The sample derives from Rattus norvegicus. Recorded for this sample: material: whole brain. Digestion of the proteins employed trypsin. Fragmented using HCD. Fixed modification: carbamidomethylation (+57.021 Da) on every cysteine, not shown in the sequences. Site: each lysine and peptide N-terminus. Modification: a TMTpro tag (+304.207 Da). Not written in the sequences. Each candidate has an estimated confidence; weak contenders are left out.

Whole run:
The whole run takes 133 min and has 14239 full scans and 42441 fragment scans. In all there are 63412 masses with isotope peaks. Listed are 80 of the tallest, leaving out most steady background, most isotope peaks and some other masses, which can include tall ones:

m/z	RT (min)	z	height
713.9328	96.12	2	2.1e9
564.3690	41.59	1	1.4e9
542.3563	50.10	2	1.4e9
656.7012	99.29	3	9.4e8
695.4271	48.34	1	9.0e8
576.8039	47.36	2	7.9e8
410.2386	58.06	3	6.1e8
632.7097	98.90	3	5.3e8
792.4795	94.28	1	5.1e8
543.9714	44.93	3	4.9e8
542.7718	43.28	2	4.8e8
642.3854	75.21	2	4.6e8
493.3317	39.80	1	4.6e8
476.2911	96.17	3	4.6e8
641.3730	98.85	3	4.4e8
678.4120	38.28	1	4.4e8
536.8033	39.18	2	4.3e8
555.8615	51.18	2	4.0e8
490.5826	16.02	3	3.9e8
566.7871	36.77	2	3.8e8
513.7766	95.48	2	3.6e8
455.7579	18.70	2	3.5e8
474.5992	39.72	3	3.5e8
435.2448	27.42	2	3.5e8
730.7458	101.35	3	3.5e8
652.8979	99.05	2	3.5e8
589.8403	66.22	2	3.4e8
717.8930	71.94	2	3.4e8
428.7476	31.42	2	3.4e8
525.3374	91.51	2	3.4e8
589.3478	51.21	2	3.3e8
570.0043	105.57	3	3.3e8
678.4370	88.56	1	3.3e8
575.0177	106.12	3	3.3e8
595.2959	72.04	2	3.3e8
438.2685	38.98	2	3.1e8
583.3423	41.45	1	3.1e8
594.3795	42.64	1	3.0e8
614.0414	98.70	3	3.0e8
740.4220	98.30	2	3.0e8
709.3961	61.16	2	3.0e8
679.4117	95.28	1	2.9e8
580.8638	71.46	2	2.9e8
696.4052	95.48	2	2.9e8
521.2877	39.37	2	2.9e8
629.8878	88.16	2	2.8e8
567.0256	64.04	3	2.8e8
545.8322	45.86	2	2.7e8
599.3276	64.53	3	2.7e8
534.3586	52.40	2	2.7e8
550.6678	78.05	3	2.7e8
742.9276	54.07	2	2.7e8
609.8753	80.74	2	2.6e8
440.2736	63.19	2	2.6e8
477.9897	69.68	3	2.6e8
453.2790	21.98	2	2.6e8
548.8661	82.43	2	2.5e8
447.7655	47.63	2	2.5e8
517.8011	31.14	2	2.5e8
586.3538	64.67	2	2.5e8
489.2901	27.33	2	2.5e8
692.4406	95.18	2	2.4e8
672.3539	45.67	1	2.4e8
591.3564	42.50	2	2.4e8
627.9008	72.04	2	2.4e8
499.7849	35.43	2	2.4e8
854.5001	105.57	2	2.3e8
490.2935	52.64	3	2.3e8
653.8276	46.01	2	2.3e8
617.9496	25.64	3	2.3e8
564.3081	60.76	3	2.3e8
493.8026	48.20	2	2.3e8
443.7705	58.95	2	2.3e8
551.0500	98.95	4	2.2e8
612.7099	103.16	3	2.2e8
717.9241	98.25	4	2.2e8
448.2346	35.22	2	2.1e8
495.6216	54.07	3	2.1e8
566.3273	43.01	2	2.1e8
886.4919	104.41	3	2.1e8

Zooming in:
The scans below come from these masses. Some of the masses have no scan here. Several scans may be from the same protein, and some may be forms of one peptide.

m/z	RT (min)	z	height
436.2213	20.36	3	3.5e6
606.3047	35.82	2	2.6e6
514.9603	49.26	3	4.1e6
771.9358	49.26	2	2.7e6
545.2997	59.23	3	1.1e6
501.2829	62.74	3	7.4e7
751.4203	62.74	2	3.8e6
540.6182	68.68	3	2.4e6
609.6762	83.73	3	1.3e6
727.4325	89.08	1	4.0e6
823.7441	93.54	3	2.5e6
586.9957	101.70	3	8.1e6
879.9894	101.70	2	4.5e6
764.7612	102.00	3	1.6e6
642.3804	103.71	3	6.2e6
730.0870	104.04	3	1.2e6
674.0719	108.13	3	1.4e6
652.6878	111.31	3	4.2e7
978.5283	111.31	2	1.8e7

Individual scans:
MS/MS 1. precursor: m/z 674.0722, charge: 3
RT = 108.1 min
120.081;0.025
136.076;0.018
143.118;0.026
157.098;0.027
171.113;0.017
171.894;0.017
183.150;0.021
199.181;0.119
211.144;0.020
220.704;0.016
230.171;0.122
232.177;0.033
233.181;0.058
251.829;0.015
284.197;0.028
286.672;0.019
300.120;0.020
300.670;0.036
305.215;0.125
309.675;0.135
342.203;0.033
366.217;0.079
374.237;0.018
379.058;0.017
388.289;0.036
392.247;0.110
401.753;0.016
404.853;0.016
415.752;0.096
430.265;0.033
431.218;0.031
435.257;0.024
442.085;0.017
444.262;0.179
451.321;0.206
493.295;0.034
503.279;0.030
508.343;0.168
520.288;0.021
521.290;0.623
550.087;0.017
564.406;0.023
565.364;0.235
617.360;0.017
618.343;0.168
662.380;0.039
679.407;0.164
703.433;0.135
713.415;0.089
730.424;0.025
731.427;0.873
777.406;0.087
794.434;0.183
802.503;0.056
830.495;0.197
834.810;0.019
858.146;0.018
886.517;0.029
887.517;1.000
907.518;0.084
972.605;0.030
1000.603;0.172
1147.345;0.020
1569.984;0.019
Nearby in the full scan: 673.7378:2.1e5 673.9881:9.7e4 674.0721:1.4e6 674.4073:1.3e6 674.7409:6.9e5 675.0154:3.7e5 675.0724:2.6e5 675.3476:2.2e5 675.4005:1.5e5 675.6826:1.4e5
Fragment matches: 451.321 y1+ +K, 508.343 y2+ +G, 565.364 y3+ +G, 679.407 y4+ +N, 794.434 y5+ +D, 907.518 y6+ +L, 392.247 b1+ +S, 521.290 b2+ +E, 618.343 b3+ +P, 731.427 b4+ +L, 830.495 b5+ +V, 887.517 b6+ +G, 1000.603 b7+ +I, 662.380 y4-NH3+, 777.406 y5-NH3+, 503.279 b2-H2O+, 713.415 b4-H2O+, 493.295 a2+, 703.433 a4+, 802.503 a5+, 972.605 a7+, 143.118 int GI-CO, 157.098 int VG, 171.113 int GI, 183.150 int PL-CO, 211.144 int PL, 284.197 int GII, 342.203 int ILD, 305.215 intact tag
Best candidate: SEPLVGIILDNGGK (99%)
From: Collagen alpha-1(XIV) chain (Col14a1, A6HRH1)

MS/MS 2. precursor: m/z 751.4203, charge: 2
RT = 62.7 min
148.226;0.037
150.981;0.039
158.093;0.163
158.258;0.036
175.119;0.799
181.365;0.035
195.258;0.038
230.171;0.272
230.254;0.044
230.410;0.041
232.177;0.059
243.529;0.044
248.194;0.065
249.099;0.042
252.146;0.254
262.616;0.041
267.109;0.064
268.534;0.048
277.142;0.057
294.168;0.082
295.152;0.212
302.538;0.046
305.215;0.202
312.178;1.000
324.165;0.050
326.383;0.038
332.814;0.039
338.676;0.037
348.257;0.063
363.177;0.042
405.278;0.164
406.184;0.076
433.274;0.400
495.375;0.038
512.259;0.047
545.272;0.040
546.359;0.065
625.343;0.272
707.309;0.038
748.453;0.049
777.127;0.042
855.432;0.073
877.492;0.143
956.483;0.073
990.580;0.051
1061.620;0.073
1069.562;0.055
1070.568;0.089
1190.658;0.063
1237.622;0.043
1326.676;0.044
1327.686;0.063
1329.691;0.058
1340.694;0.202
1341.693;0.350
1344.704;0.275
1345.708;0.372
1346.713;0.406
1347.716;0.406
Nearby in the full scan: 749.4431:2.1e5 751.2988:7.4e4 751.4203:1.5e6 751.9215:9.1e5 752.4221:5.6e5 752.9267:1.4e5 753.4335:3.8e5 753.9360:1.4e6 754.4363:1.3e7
Fragment matches: 175.119 y1+ +R, 312.178 y2+ +H, 512.259 y4+ +AE, 625.343 y5+ +L, 855.432 y7+ +TE, 956.483 y8+ +T, 1069.562 y9+ +I, 433.274 b1+ +Q, 546.359 b2+ +I, 748.453 b4+ +TT, 877.492 b5+ +E, 990.580 b6+ +L, 1061.620 b7+ +A, 1190.658 b8+ +E, 158.093 y1-NH3+, 294.168 y2-H2O+, 295.152 y2-NH3+, 405.278 a1+, 249.099 int EH-H2O, 267.109 int EH, 305.215 intact tag
Best candidate: QITTELAEHR (99%)
From: Pleckstrin and Sec7 domain containing 3 (Psd3, D4A404)

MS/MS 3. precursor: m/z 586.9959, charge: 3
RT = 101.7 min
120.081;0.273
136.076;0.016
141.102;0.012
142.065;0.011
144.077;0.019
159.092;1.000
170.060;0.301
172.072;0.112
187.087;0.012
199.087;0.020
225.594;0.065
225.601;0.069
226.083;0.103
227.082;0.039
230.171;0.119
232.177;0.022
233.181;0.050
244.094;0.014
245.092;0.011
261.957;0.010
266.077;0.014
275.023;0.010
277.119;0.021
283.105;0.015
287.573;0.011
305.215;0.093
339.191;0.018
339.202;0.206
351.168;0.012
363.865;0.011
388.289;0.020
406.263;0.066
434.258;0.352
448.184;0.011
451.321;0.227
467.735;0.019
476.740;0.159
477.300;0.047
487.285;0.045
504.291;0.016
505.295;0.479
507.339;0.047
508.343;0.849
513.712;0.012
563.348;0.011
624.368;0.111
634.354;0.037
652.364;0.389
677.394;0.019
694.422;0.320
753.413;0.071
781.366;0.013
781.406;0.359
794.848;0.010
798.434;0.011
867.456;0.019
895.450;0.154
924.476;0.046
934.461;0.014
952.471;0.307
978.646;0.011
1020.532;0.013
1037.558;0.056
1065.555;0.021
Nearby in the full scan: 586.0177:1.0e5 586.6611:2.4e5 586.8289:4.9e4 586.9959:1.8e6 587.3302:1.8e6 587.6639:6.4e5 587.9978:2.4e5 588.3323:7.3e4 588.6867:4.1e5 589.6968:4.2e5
Fragment matches: 451.321 y1+ +K, 508.343 y2+ +G, 694.422 y3+ +W, 434.258 b1+ +E, 505.295 b2+ +A, 652.364 b3+ +F, 781.406 b4+ +E, 895.450 b5+ +N, 952.471 b6+ +G, 1065.555 b7+ +L, 677.394 y3-NH3+, 339.202 y3-NH3++, 487.285 b2-H2O+, 634.354 b3-H2O+, 934.461 b6-H2O+, 406.263 a1+, 477.300 a2+, 624.368 a3+, 753.413 a4+, 867.456 a5+, 924.476 a6+, 1037.558 a7+, 144.077 int NG-CO, 172.072 int NG, 226.083 int EN-H2O, 244.094 int EN, 277.119 int FE, 448.184 int FENG, 120.081 immonium F, 159.092 immonium W, 305.215 intact tag
Best candidate: EAFENGLWGK (99%)
From: Cytosolic 10-formyltetrahydrofolate dehydrogenase (Aldh1l1, P28037)

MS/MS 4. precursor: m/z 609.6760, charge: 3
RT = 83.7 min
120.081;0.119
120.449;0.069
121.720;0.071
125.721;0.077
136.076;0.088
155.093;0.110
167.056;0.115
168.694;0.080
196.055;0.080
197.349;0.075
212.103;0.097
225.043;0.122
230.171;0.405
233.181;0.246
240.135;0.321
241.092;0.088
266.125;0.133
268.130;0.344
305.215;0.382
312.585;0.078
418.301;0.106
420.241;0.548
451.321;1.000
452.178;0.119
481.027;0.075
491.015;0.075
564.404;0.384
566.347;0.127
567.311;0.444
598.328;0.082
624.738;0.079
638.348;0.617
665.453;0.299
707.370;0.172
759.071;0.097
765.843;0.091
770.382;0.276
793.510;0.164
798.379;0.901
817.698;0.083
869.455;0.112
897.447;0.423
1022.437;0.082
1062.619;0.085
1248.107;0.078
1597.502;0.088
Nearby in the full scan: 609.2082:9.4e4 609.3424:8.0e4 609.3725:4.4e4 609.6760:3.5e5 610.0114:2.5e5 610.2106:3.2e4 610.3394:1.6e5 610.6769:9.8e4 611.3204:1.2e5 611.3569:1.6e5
Fragment matches: 451.321 y1+ +K, 564.404 y2+ +L, 665.453 y3+ +T, 793.510 y4+ +Q, 420.241 b1+ +D, 567.311 b2+ +F, 638.348 b3+ +A, 798.379 b4+ +C, 897.447 b5+ +V, 770.382 a4+, 869.455 a5+, 266.125 int HQ, 120.081 immonium F, 305.215 intact tag
Best candidate: DFACVHQTLK (99%)
From: Plasma protease C1 inhibitor (Serping1, Q6P734)

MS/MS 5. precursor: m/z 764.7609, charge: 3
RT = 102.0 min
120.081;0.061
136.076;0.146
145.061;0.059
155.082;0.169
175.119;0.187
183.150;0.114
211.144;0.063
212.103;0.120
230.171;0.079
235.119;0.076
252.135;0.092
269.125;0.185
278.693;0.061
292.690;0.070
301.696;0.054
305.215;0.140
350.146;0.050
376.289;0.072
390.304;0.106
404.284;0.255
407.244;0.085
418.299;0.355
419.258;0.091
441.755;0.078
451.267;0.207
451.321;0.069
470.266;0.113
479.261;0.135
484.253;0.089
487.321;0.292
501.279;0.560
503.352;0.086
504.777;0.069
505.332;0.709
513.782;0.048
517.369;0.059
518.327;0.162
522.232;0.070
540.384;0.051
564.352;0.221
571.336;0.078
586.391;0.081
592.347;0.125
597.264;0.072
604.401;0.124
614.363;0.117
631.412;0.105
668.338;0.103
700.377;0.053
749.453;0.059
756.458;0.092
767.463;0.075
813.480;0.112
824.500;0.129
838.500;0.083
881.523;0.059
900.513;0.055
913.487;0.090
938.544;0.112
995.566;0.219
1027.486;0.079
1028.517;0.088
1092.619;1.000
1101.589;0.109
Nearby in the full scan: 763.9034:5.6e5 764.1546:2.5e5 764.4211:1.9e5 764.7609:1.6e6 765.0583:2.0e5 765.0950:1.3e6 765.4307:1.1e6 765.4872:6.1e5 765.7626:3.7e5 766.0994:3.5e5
Fragment matches: 175.119 y1+ +R, 501.279 y5+, 614.363 y6+ +L, 824.500 y8+ +PL, 881.523 y9+ +G, 938.544 y10+ +G, 995.566 y11+ +G, 1092.619 y12+ +P, 418.299 b1+ +L, 505.332 b2+ +S, 756.458 b5+ +PPG, 813.480 b6+ +G, 900.513 b7+ +S, 1101.589 b10+ +GSG, 484.253 y5-NH3+, 487.321 b2-H2O+, 390.304 a1+, 145.061 int GS, 155.082 int PG, 183.150 int PL-CO, 211.144 int PL, 212.103 int PGG, 252.135 int PPG, 269.125 int PGGG, 479.261 int PGGGPL, 305.215 intact tag
Best candidate: LSPPGGSGSGVPGGGPLLPTAGR (99%)
From: Neuroligin-2 (Nlgn2, Q62888)

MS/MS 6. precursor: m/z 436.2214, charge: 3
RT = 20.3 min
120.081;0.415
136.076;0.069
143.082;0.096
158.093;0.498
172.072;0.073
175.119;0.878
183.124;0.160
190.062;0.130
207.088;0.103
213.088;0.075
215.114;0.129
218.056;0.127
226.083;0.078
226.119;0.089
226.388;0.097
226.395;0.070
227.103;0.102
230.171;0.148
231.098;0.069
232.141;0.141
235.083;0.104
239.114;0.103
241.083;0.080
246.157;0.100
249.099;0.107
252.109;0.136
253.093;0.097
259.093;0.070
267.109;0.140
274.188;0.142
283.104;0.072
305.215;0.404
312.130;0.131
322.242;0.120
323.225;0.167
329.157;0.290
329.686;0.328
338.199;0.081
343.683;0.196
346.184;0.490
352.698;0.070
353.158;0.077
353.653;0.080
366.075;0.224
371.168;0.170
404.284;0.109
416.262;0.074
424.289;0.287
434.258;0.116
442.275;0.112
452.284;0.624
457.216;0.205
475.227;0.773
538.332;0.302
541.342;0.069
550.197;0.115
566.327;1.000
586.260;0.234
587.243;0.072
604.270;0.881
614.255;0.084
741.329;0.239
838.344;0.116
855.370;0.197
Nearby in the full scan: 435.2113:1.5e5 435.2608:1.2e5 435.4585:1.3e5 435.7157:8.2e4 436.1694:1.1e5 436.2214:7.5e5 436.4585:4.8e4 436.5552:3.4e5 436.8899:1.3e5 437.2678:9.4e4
Fragment matches: 175.119 y1+ +R, 232.141 y2+ +G, 346.184 y3+ +N, 475.227 y4+ +E, 604.270 y5+ +E, 741.329 y6+ +H, 371.168 y6++, 855.370 y7+ +N, 452.284 b1+ +F, 566.327 b2+ +N, 158.093 y1-NH3+, 215.114 y2-NH3+, 329.157 y3-NH3+, 457.216 y4-H2O+, 586.260 y5-H2O+, 587.243 y5-NH3+, 838.344 y7-NH3+, 343.683 b3-NH3++, 424.289 a1+, 538.332 a2+, 172.072 int NG, 231.098 int EE-CO, 239.114 int HE-CO, 241.083 int EE-H2O, 249.099 int HE-H2O, 252.109 int NH, 259.093 int EE, 267.109 int HE, 120.081 immonium F, 305.215 intact tag
Best candidate: FNHEENGR (99%)
From: Sprouty-related protein with EVH-1 domain 1 (Spred1, A6HP93)

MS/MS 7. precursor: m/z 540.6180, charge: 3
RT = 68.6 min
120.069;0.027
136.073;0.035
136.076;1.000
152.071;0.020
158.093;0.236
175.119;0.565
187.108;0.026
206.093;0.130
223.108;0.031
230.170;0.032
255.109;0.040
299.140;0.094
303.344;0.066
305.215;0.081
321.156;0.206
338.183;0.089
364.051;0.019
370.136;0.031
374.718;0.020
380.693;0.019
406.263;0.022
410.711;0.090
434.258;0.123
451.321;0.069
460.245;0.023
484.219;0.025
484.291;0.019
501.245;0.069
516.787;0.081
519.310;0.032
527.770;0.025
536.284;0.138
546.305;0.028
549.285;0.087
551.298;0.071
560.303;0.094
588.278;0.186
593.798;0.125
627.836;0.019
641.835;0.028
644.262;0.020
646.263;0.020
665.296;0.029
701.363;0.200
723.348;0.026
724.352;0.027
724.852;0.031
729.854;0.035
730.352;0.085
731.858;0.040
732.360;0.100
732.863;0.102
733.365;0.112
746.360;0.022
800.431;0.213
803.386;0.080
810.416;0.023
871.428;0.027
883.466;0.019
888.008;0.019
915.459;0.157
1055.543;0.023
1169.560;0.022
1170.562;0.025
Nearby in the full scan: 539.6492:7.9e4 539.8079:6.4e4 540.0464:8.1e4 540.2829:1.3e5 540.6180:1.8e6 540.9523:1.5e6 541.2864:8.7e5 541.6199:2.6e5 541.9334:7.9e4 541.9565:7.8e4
Fragment matches: 175.119 y1+ +R, 338.183 y2+ +Y, 501.245 y3+ +Y, 588.278 y4+ +S, 701.363 y5+ +L, 800.431 y6+ +V, 915.459 y7+ +D, 536.284 y8++ +R, 593.798 y9++ +D, 434.258 b1+ +E, 549.285 b2+ +D, 410.711 b4++ +RD, 460.245 b5++ +V, 516.787 b6++ +L, 560.303 b7++ +S, 641.835 b8++ +Y, 158.093 y1-NH3+, 321.156 y2-NH3+, 484.219 y3-NH3+, 527.770 y8-NH3++, 1169.560 y9-NH3+, 803.386 b4-NH3+, 551.298 b7-H2O++, 406.263 a1+, 484.291 int RDVL, 136.076 immonium Y, 305.215 intact tag, 1170.562 y9-NH3+ iso1
Best candidate: EDRDVLSYYR (99%)
From: Inositol 1,4,5-trisphosphate-gated calcium channel ITPR1 (Itpr1, P29994)

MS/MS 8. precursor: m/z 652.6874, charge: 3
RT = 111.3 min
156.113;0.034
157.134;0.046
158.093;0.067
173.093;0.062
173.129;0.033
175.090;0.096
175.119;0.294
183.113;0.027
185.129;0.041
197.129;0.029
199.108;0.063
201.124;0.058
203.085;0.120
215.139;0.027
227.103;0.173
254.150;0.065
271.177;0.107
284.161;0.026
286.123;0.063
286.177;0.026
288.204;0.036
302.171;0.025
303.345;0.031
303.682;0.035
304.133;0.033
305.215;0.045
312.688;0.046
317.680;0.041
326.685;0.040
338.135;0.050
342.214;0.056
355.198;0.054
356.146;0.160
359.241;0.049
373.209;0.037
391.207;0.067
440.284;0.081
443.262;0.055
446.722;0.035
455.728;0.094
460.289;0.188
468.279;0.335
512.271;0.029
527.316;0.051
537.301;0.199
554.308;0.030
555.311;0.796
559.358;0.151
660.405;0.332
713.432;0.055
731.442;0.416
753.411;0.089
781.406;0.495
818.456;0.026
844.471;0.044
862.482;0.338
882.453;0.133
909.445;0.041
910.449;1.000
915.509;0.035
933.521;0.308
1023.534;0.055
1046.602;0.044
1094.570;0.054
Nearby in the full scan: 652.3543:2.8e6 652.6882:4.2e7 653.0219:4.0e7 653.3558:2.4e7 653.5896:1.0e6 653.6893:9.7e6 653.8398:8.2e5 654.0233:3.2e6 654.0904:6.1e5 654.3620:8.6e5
Fragment matches: 175.119 y1+ +R, 288.204 y2+ +L, 359.241 y3+ +A, 460.289 y4+ +T, 559.358 y5+ +V, 660.405 y6+ +T, 731.442 y7+ +A, 862.482 y8+ +M, 933.521 y9+ +A, 1046.602 y10+ +I, 468.279 b1+ +Y, 555.311 b2+ +S, 781.406 b4+ +PE, 910.449 b5+ +E, 1023.534 b6+ +I, 1094.570 b7+ +A, 158.093 y1-NH3+, 271.177 y2-NH3+, 342.214 y3-NH3+, 443.262 y4-NH3+, 713.432 y7-H2O+, 844.471 y8-H2O+, 915.509 y9-H2O+, 537.301 b2-H2O+, 440.284 a1+, 527.316 a2+, 753.411 a4+, 882.453 a5+, 157.134 int IA-CO, 173.093 int AT, 173.129 int TV-CO, 175.090 int AM-CO, 183.113 int TV-H2O, 185.129 int IA, 199.108 int PE-CO, 201.124 int TV, 203.085 int AM, 227.103 int PE, 284.161 int TVT-H2O, 286.123 int MAT-H2O, 286.177 int TAL, 302.171 int TVT, 304.133 int MAT, 338.135 int PEE-H2O, 356.146 int PEE, 373.209 int ATVT, 305.215 intact tag
Best candidate: YSPEEIAMATVTALR (99%)
From: Fructose-bisphosphate aldolase C (Aldoc, P09117)

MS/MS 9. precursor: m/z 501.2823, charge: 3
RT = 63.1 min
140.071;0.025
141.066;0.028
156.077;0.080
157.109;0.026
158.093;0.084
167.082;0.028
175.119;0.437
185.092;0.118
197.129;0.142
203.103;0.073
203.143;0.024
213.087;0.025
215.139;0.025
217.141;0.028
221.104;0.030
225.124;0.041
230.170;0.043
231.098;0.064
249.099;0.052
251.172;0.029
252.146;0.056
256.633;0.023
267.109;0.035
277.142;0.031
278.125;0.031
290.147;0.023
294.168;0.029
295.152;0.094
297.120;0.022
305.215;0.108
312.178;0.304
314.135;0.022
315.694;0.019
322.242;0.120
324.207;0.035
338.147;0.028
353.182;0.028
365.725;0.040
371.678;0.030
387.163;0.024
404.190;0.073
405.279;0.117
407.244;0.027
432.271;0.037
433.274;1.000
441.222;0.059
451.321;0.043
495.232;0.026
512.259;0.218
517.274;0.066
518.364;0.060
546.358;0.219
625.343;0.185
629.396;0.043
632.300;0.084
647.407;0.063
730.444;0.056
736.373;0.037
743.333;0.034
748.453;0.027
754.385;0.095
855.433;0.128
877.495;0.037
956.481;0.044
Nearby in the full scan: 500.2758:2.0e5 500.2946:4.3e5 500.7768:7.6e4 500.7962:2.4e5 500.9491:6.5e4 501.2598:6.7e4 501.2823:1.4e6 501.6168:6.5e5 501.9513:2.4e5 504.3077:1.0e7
The same neutral mass as scan 2, at another charge and at about the same time. Recurring here: that scan's b4+, b5+, y1+, y2+, y4+, y5+, y7+ and y8+.
Fragment matches: 175.119 y1+ +R, 312.178 y2+ +H, 441.222 y3+ +E, 512.259 y4+ +A, 256.633 y4++, 625.343 y5+ +L, 754.385 y6+ +E, 855.433 y7+ +T, 956.481 y8+ +T, 433.274 b1+ +Q, 546.358 b2+ +I, 647.407 b3+ +T, 748.453 b4+ +T, 877.495 b5+ +E, 157.109 y1-H2O+, 158.093 y1-NH3+, 294.168 y2-H2O+, 295.152 y2-NH3+, 495.232 y4-NH3+, 736.373 y6-H2O+, 629.396 b3-H2O+, 730.444 b4-H2O+, 405.279 a1+, 518.364 a2+, 185.092 int TT-H2O, 197.129 int IT-H2O, 203.103 int TT, 213.087 int TE-H2O, 215.139 int IT, 231.098 int TE, 249.099 int EH-H2O, 267.109 int EH, 338.147 int AEH, 305.215 intact tag
Best candidate: QITTELAEHR (99%)
From: Pleckstrin and Sec7 domain containing 3 (Psd3, D4A404)

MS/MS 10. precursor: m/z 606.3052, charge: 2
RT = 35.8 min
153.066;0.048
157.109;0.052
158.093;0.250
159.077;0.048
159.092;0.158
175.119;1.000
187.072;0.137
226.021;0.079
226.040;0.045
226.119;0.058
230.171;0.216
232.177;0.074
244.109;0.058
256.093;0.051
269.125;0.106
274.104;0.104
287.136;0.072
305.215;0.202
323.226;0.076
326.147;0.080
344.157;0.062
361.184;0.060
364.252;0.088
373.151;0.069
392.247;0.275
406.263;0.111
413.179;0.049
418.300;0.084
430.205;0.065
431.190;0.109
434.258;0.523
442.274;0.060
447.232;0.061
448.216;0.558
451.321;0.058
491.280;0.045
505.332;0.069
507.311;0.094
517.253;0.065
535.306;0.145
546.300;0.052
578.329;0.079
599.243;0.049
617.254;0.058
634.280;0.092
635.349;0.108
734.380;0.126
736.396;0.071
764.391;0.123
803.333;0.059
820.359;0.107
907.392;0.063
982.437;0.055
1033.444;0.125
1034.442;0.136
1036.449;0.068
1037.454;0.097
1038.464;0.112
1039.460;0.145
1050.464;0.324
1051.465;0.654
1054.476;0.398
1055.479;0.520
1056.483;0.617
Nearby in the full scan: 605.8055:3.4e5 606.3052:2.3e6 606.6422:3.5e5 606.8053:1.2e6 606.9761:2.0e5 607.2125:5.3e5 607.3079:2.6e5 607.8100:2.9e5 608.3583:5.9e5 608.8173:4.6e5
Fragment matches: 175.119 y1+ +R, 361.184 y3+ +GE, 448.216 y4+ +S, 634.280 y6+ +GE, 820.359 y7+ +W, 392.247 b1+ +S, 578.329 b2+ +W, 635.349 b3+ +G, 764.391 b4+ +E, 157.109 y1-H2O+, 158.093 y1-NH3+, 287.136 y2-NH3+, 344.157 y3-NH3+, 430.205 y4-H2O+, 431.190 y4-NH3+, 617.254 y6-NH3+, 803.333 y7-NH3+, 364.252 a1+, 736.396 a4+, 256.093 int GES-H2O, 274.104 int GES, 373.151 int WGE, 159.092 immonium W, 305.215 intact tag
Best candidate: SWGESGER (99%)
From: Lanosterol 14-alpha demethylase (Cyp51a1, Q64654)

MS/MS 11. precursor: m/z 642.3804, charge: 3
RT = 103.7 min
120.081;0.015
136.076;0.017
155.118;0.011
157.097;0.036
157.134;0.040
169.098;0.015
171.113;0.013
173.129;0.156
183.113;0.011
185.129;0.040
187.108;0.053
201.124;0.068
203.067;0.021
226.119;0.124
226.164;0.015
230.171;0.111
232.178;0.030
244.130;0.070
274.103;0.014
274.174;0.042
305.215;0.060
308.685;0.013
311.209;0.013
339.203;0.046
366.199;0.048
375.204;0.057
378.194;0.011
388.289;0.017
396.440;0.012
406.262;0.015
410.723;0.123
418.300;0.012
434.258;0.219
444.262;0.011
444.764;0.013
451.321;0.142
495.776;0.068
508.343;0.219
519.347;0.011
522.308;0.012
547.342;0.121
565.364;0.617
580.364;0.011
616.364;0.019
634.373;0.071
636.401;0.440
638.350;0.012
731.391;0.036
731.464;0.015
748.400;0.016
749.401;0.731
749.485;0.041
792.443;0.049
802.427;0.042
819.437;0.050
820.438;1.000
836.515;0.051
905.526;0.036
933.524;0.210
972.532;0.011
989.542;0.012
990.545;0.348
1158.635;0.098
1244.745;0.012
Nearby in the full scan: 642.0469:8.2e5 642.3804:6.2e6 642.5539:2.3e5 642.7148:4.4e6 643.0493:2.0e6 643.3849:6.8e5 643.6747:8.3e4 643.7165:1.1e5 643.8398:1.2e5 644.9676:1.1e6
Fragment matches: 451.321 y1+ +K, 226.164 y1++, 508.343 y2+ +G, 565.364 y3+ +G, 636.401 y4+ +A, 749.485 y5+ +I, 836.515 y6+ +S, 434.258 b1+ +E, 547.342 b2+ +L, 634.373 b3+ +S, 749.401 b4+ +D, 820.438 b5+ +A, 933.524 b6+ +L, 990.545 b7+ +G, 616.364 b3-H2O+, 731.391 b4-H2O+, 802.427 b5-H2O+, 972.532 b7-H2O+, 1158.635 b9-H2O+, 406.262 a1+, 519.347 a2+, 792.443 a5+, 905.526 a6+, 157.097 int GV, 157.134 int AL-CO, 169.098 int VS-H2O, 171.113 int LG, 173.129 int LS-CO, 183.113 int LS-H2O, 185.129 int AL, 187.108 int VS, 201.124 int LS, 203.067 int SD, 226.119 int GVS-H2O, 244.130 int GVS, 274.103 int SDA, 305.215 intact tag
Best candidate: ELSDALGVSIAGGK (99%)
From: InaD-like protein (Patj, F1MAD2)

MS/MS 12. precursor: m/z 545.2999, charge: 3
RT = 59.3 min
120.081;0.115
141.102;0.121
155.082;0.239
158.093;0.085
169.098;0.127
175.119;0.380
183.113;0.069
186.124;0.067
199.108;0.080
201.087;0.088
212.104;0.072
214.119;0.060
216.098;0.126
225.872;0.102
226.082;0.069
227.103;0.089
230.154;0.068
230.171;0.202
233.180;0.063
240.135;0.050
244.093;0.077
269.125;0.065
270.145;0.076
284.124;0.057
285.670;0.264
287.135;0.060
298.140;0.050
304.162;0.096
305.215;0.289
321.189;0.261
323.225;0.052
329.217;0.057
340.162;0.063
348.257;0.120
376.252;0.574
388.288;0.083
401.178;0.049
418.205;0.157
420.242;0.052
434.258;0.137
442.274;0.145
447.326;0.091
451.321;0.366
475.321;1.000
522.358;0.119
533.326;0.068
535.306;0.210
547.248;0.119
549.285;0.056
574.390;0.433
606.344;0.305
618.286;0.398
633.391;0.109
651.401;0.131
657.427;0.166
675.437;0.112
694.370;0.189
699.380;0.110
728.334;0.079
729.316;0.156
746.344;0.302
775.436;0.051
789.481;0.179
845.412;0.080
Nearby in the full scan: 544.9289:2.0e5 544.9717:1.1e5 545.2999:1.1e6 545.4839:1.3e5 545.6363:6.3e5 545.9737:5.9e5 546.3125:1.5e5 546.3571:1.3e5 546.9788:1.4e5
Fragment matches: 175.119 y1+ +R, 304.162 y2+ +E, 418.205 y3+ +N, 547.248 y4+ +E, 618.286 y5+ +A, 746.344 y6+ +Q, 845.412 y7+ +V, 376.252 b1+ +A, 475.321 b2+ +V, 574.390 b3+ +V, 675.437 b4+ +T, 789.481 b5+ +N, 158.093 y1-NH3+, 287.135 y2-NH3+, 401.178 y3-NH3+, 728.334 y6-H2O+, 729.316 y6-NH3+, 657.427 b4-H2O+, 348.257 a1+, 447.326 a2+, 186.124 int NV-CO, 201.087 int AE, 214.119 int NV, 216.098 int TN, 226.082 int EN-H2O, 244.093 int EN, 305.215 intact tag
Best candidate: AVVTNVQAENER (99%)
From: BICD cargo adaptor 1 (Bicd1, A0A8I5ZKI9)

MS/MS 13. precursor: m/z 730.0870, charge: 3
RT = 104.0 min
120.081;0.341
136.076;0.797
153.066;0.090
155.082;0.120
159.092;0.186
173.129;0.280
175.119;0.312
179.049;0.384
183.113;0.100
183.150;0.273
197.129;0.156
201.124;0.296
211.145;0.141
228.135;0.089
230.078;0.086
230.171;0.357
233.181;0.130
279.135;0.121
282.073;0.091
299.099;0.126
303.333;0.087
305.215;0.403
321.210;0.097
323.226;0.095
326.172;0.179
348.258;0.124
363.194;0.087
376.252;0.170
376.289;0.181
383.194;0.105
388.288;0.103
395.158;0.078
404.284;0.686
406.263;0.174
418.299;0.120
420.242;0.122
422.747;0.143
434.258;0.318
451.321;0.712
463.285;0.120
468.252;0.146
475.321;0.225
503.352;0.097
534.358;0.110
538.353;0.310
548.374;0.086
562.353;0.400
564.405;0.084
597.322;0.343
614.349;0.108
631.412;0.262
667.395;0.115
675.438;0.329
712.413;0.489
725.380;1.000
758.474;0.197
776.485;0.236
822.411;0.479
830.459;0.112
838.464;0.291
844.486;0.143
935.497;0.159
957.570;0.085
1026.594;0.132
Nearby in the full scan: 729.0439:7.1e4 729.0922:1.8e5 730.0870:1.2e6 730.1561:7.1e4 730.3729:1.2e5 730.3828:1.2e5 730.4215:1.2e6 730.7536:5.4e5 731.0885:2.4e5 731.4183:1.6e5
Fragment matches: 451.321 y1+ +K, 538.353 y2+ +S, 667.395 y3+ +E, 830.459 y4+ +Y, 406.263 b1+ +T, 463.285 b2+ +G, 562.353 b3+ +V, 675.438 b4+ +L, 776.485 b5+ +T, 758.474 b5-H2O+, 534.358 a3+, 326.172 int PLD, 383.194 int GPLD, 136.076 immonium Y, 305.215 intact tag
Best candidate: TGVLTVTGPLDYESK (99%)
From: Protocadherin Fat 2 (Fat2, O88277)

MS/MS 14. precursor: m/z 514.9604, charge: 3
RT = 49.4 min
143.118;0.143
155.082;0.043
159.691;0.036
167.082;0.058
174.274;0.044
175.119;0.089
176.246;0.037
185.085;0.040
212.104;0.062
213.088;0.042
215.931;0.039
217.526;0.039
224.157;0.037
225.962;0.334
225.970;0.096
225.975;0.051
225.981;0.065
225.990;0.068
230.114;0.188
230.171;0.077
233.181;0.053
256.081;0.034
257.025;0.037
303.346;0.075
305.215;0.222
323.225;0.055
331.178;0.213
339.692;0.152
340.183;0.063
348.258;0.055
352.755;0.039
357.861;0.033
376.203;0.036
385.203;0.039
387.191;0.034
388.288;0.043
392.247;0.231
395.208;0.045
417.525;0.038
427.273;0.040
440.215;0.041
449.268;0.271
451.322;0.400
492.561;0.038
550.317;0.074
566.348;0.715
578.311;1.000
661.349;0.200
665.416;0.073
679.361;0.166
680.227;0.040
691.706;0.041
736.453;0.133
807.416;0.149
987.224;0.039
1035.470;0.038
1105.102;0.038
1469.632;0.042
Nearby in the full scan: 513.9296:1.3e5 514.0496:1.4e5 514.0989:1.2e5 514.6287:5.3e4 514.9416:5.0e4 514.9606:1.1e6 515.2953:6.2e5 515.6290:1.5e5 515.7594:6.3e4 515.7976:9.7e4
Fragment matches: 451.322 y1+ +K, 566.348 y2+ +D, 665.416 y3+ +V, 736.453 y4+ +A, 392.247 b1+ +S, 449.268 b2+ +G, 578.311 b3+ +E, 679.361 b4+ +T, 807.416 b5+ +Q, 661.349 b4-H2O+, 550.317 a3+, 212.104 int TQ-H2O, 230.114 int TQ, 305.215 intact tag
Best candidate: SGETQAVDK (99%)
From: Nuclear FMR1 interacting protein 2 (Nufip2, D3ZC82)

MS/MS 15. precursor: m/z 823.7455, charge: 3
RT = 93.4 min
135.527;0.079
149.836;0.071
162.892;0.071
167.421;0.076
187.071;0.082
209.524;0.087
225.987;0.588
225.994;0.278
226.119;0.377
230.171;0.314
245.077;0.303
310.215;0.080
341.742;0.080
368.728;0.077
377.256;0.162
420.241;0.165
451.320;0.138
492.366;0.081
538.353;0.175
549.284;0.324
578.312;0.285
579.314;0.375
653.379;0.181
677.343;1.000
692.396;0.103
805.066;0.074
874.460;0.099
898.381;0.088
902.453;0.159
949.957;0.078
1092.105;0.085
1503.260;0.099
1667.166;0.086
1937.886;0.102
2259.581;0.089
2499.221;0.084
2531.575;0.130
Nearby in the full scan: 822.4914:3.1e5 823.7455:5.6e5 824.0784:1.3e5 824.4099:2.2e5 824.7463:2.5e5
Fragment matches: 451.320 y1+ +K, 538.353 y2+ +S, 653.379 y3+ +D, 420.241 b1+ +D, 549.284 b2+ +E, 677.343 b3+ +Q, 902.453 b5+ +PQ, 874.460 a5+
Best candidate: DEQPQLEEGEDELDSK (90%)
From: Rho GDP dissociation inhibitor beta (Arhgdib, A0A8I5ZXI2)

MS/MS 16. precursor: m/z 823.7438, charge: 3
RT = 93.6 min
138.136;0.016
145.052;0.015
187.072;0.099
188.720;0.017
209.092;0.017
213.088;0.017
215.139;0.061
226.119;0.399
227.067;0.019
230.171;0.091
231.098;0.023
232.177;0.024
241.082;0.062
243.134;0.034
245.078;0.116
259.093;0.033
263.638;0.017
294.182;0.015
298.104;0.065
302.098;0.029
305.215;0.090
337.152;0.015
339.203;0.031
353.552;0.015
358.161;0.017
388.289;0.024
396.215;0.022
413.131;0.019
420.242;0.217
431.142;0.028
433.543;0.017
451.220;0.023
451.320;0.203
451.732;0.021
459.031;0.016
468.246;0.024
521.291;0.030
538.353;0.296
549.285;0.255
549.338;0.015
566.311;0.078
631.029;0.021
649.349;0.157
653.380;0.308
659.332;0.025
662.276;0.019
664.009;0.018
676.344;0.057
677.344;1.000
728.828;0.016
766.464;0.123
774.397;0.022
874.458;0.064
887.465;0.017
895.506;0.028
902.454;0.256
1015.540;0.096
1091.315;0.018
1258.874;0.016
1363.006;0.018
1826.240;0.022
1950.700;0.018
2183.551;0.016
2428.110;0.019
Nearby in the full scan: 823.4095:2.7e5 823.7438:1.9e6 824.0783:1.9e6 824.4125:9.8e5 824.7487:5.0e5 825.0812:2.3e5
Same precursor as scan 15 and at about the same time. The peaks in common include that scan's b1+, b2+, b3+, b5+, y1+, y2+ and y3+.
Fragment matches: 451.320 y1+ +K, 538.353 y2+ +S, 653.380 y3+ +D, 766.464 y4+ +L, 895.506 y5+ +E, 420.242 b1+ +D, 549.285 b2+ +E, 677.344 b3+ +Q, 774.397 b4+ +P, 902.454 b5+ +Q, 1015.540 b6+ +L, 659.332 b3-H2O+, 521.291 a2+, 649.349 a3+, 874.458 a5+, 187.072 int EG, 215.139 int LE-CO, 226.119 int QP, 227.067 int ED-H2O, 231.098 int EE-CO, 241.082 int EE-H2O, 243.134 int LE, 245.078 int ED, 259.093 int EE, 302.098 int GED, 339.203 int PQL, 358.161 int DEL, 431.142 int EGED, 468.246 int PQLE, 305.215 intact tag
Best candidate: DEQPQLEEGEDELDSK (99%)
From: Rho GDP dissociation inhibitor beta (Arhgdib, A0A8I5ZXI2)

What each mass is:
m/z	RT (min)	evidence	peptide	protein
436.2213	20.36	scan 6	FNHEENGR	Spred1
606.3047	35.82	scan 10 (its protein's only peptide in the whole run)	SWGESGER	Cyp51a1 (rests on one peptide)
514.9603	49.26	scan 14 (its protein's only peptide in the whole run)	SGETQAVDK	Nufip2 (rests on one peptide)
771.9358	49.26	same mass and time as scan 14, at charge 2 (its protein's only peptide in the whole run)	SGETQAVDK	Nufip2 (rests on one peptide)
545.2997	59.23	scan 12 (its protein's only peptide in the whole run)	AVVTNVQAENER	Bicd1 (rests on one peptide)
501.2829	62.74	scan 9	QITTELAEHR	Psd3
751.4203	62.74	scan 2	QITTELAEHR	Psd3
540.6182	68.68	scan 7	EDRDVLSYYR	Itpr1
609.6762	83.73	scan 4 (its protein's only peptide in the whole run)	DFACVHQTLK	Serping1 (rests on one peptide)
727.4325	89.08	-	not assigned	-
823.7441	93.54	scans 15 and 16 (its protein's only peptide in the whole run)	DEQPQLEEGEDELDSK	Arhgdib (rests on one peptide)
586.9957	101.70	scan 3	EAFENGLWGK	Aldh1l1
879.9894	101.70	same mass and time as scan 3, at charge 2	EAFENGLWGK	Aldh1l1
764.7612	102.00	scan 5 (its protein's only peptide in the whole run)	LSPPGGSGSGVPGGGPLLPTAGR	Nlgn2 (rests on one peptide)
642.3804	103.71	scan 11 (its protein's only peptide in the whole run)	ELSDALGVSIAGGK	Patj (rests on one peptide)
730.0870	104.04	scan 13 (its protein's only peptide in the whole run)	TGVLTVTGPLDYESK	Fat2 (rests on one peptide)
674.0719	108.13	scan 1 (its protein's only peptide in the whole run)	SEPLVGIILDNGGK	Col14a1 (rests on one peptide)
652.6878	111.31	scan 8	YSPEEIAMATVTALR	Aldoc
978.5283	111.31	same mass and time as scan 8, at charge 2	YSPEEIAMATVTALR	Aldoc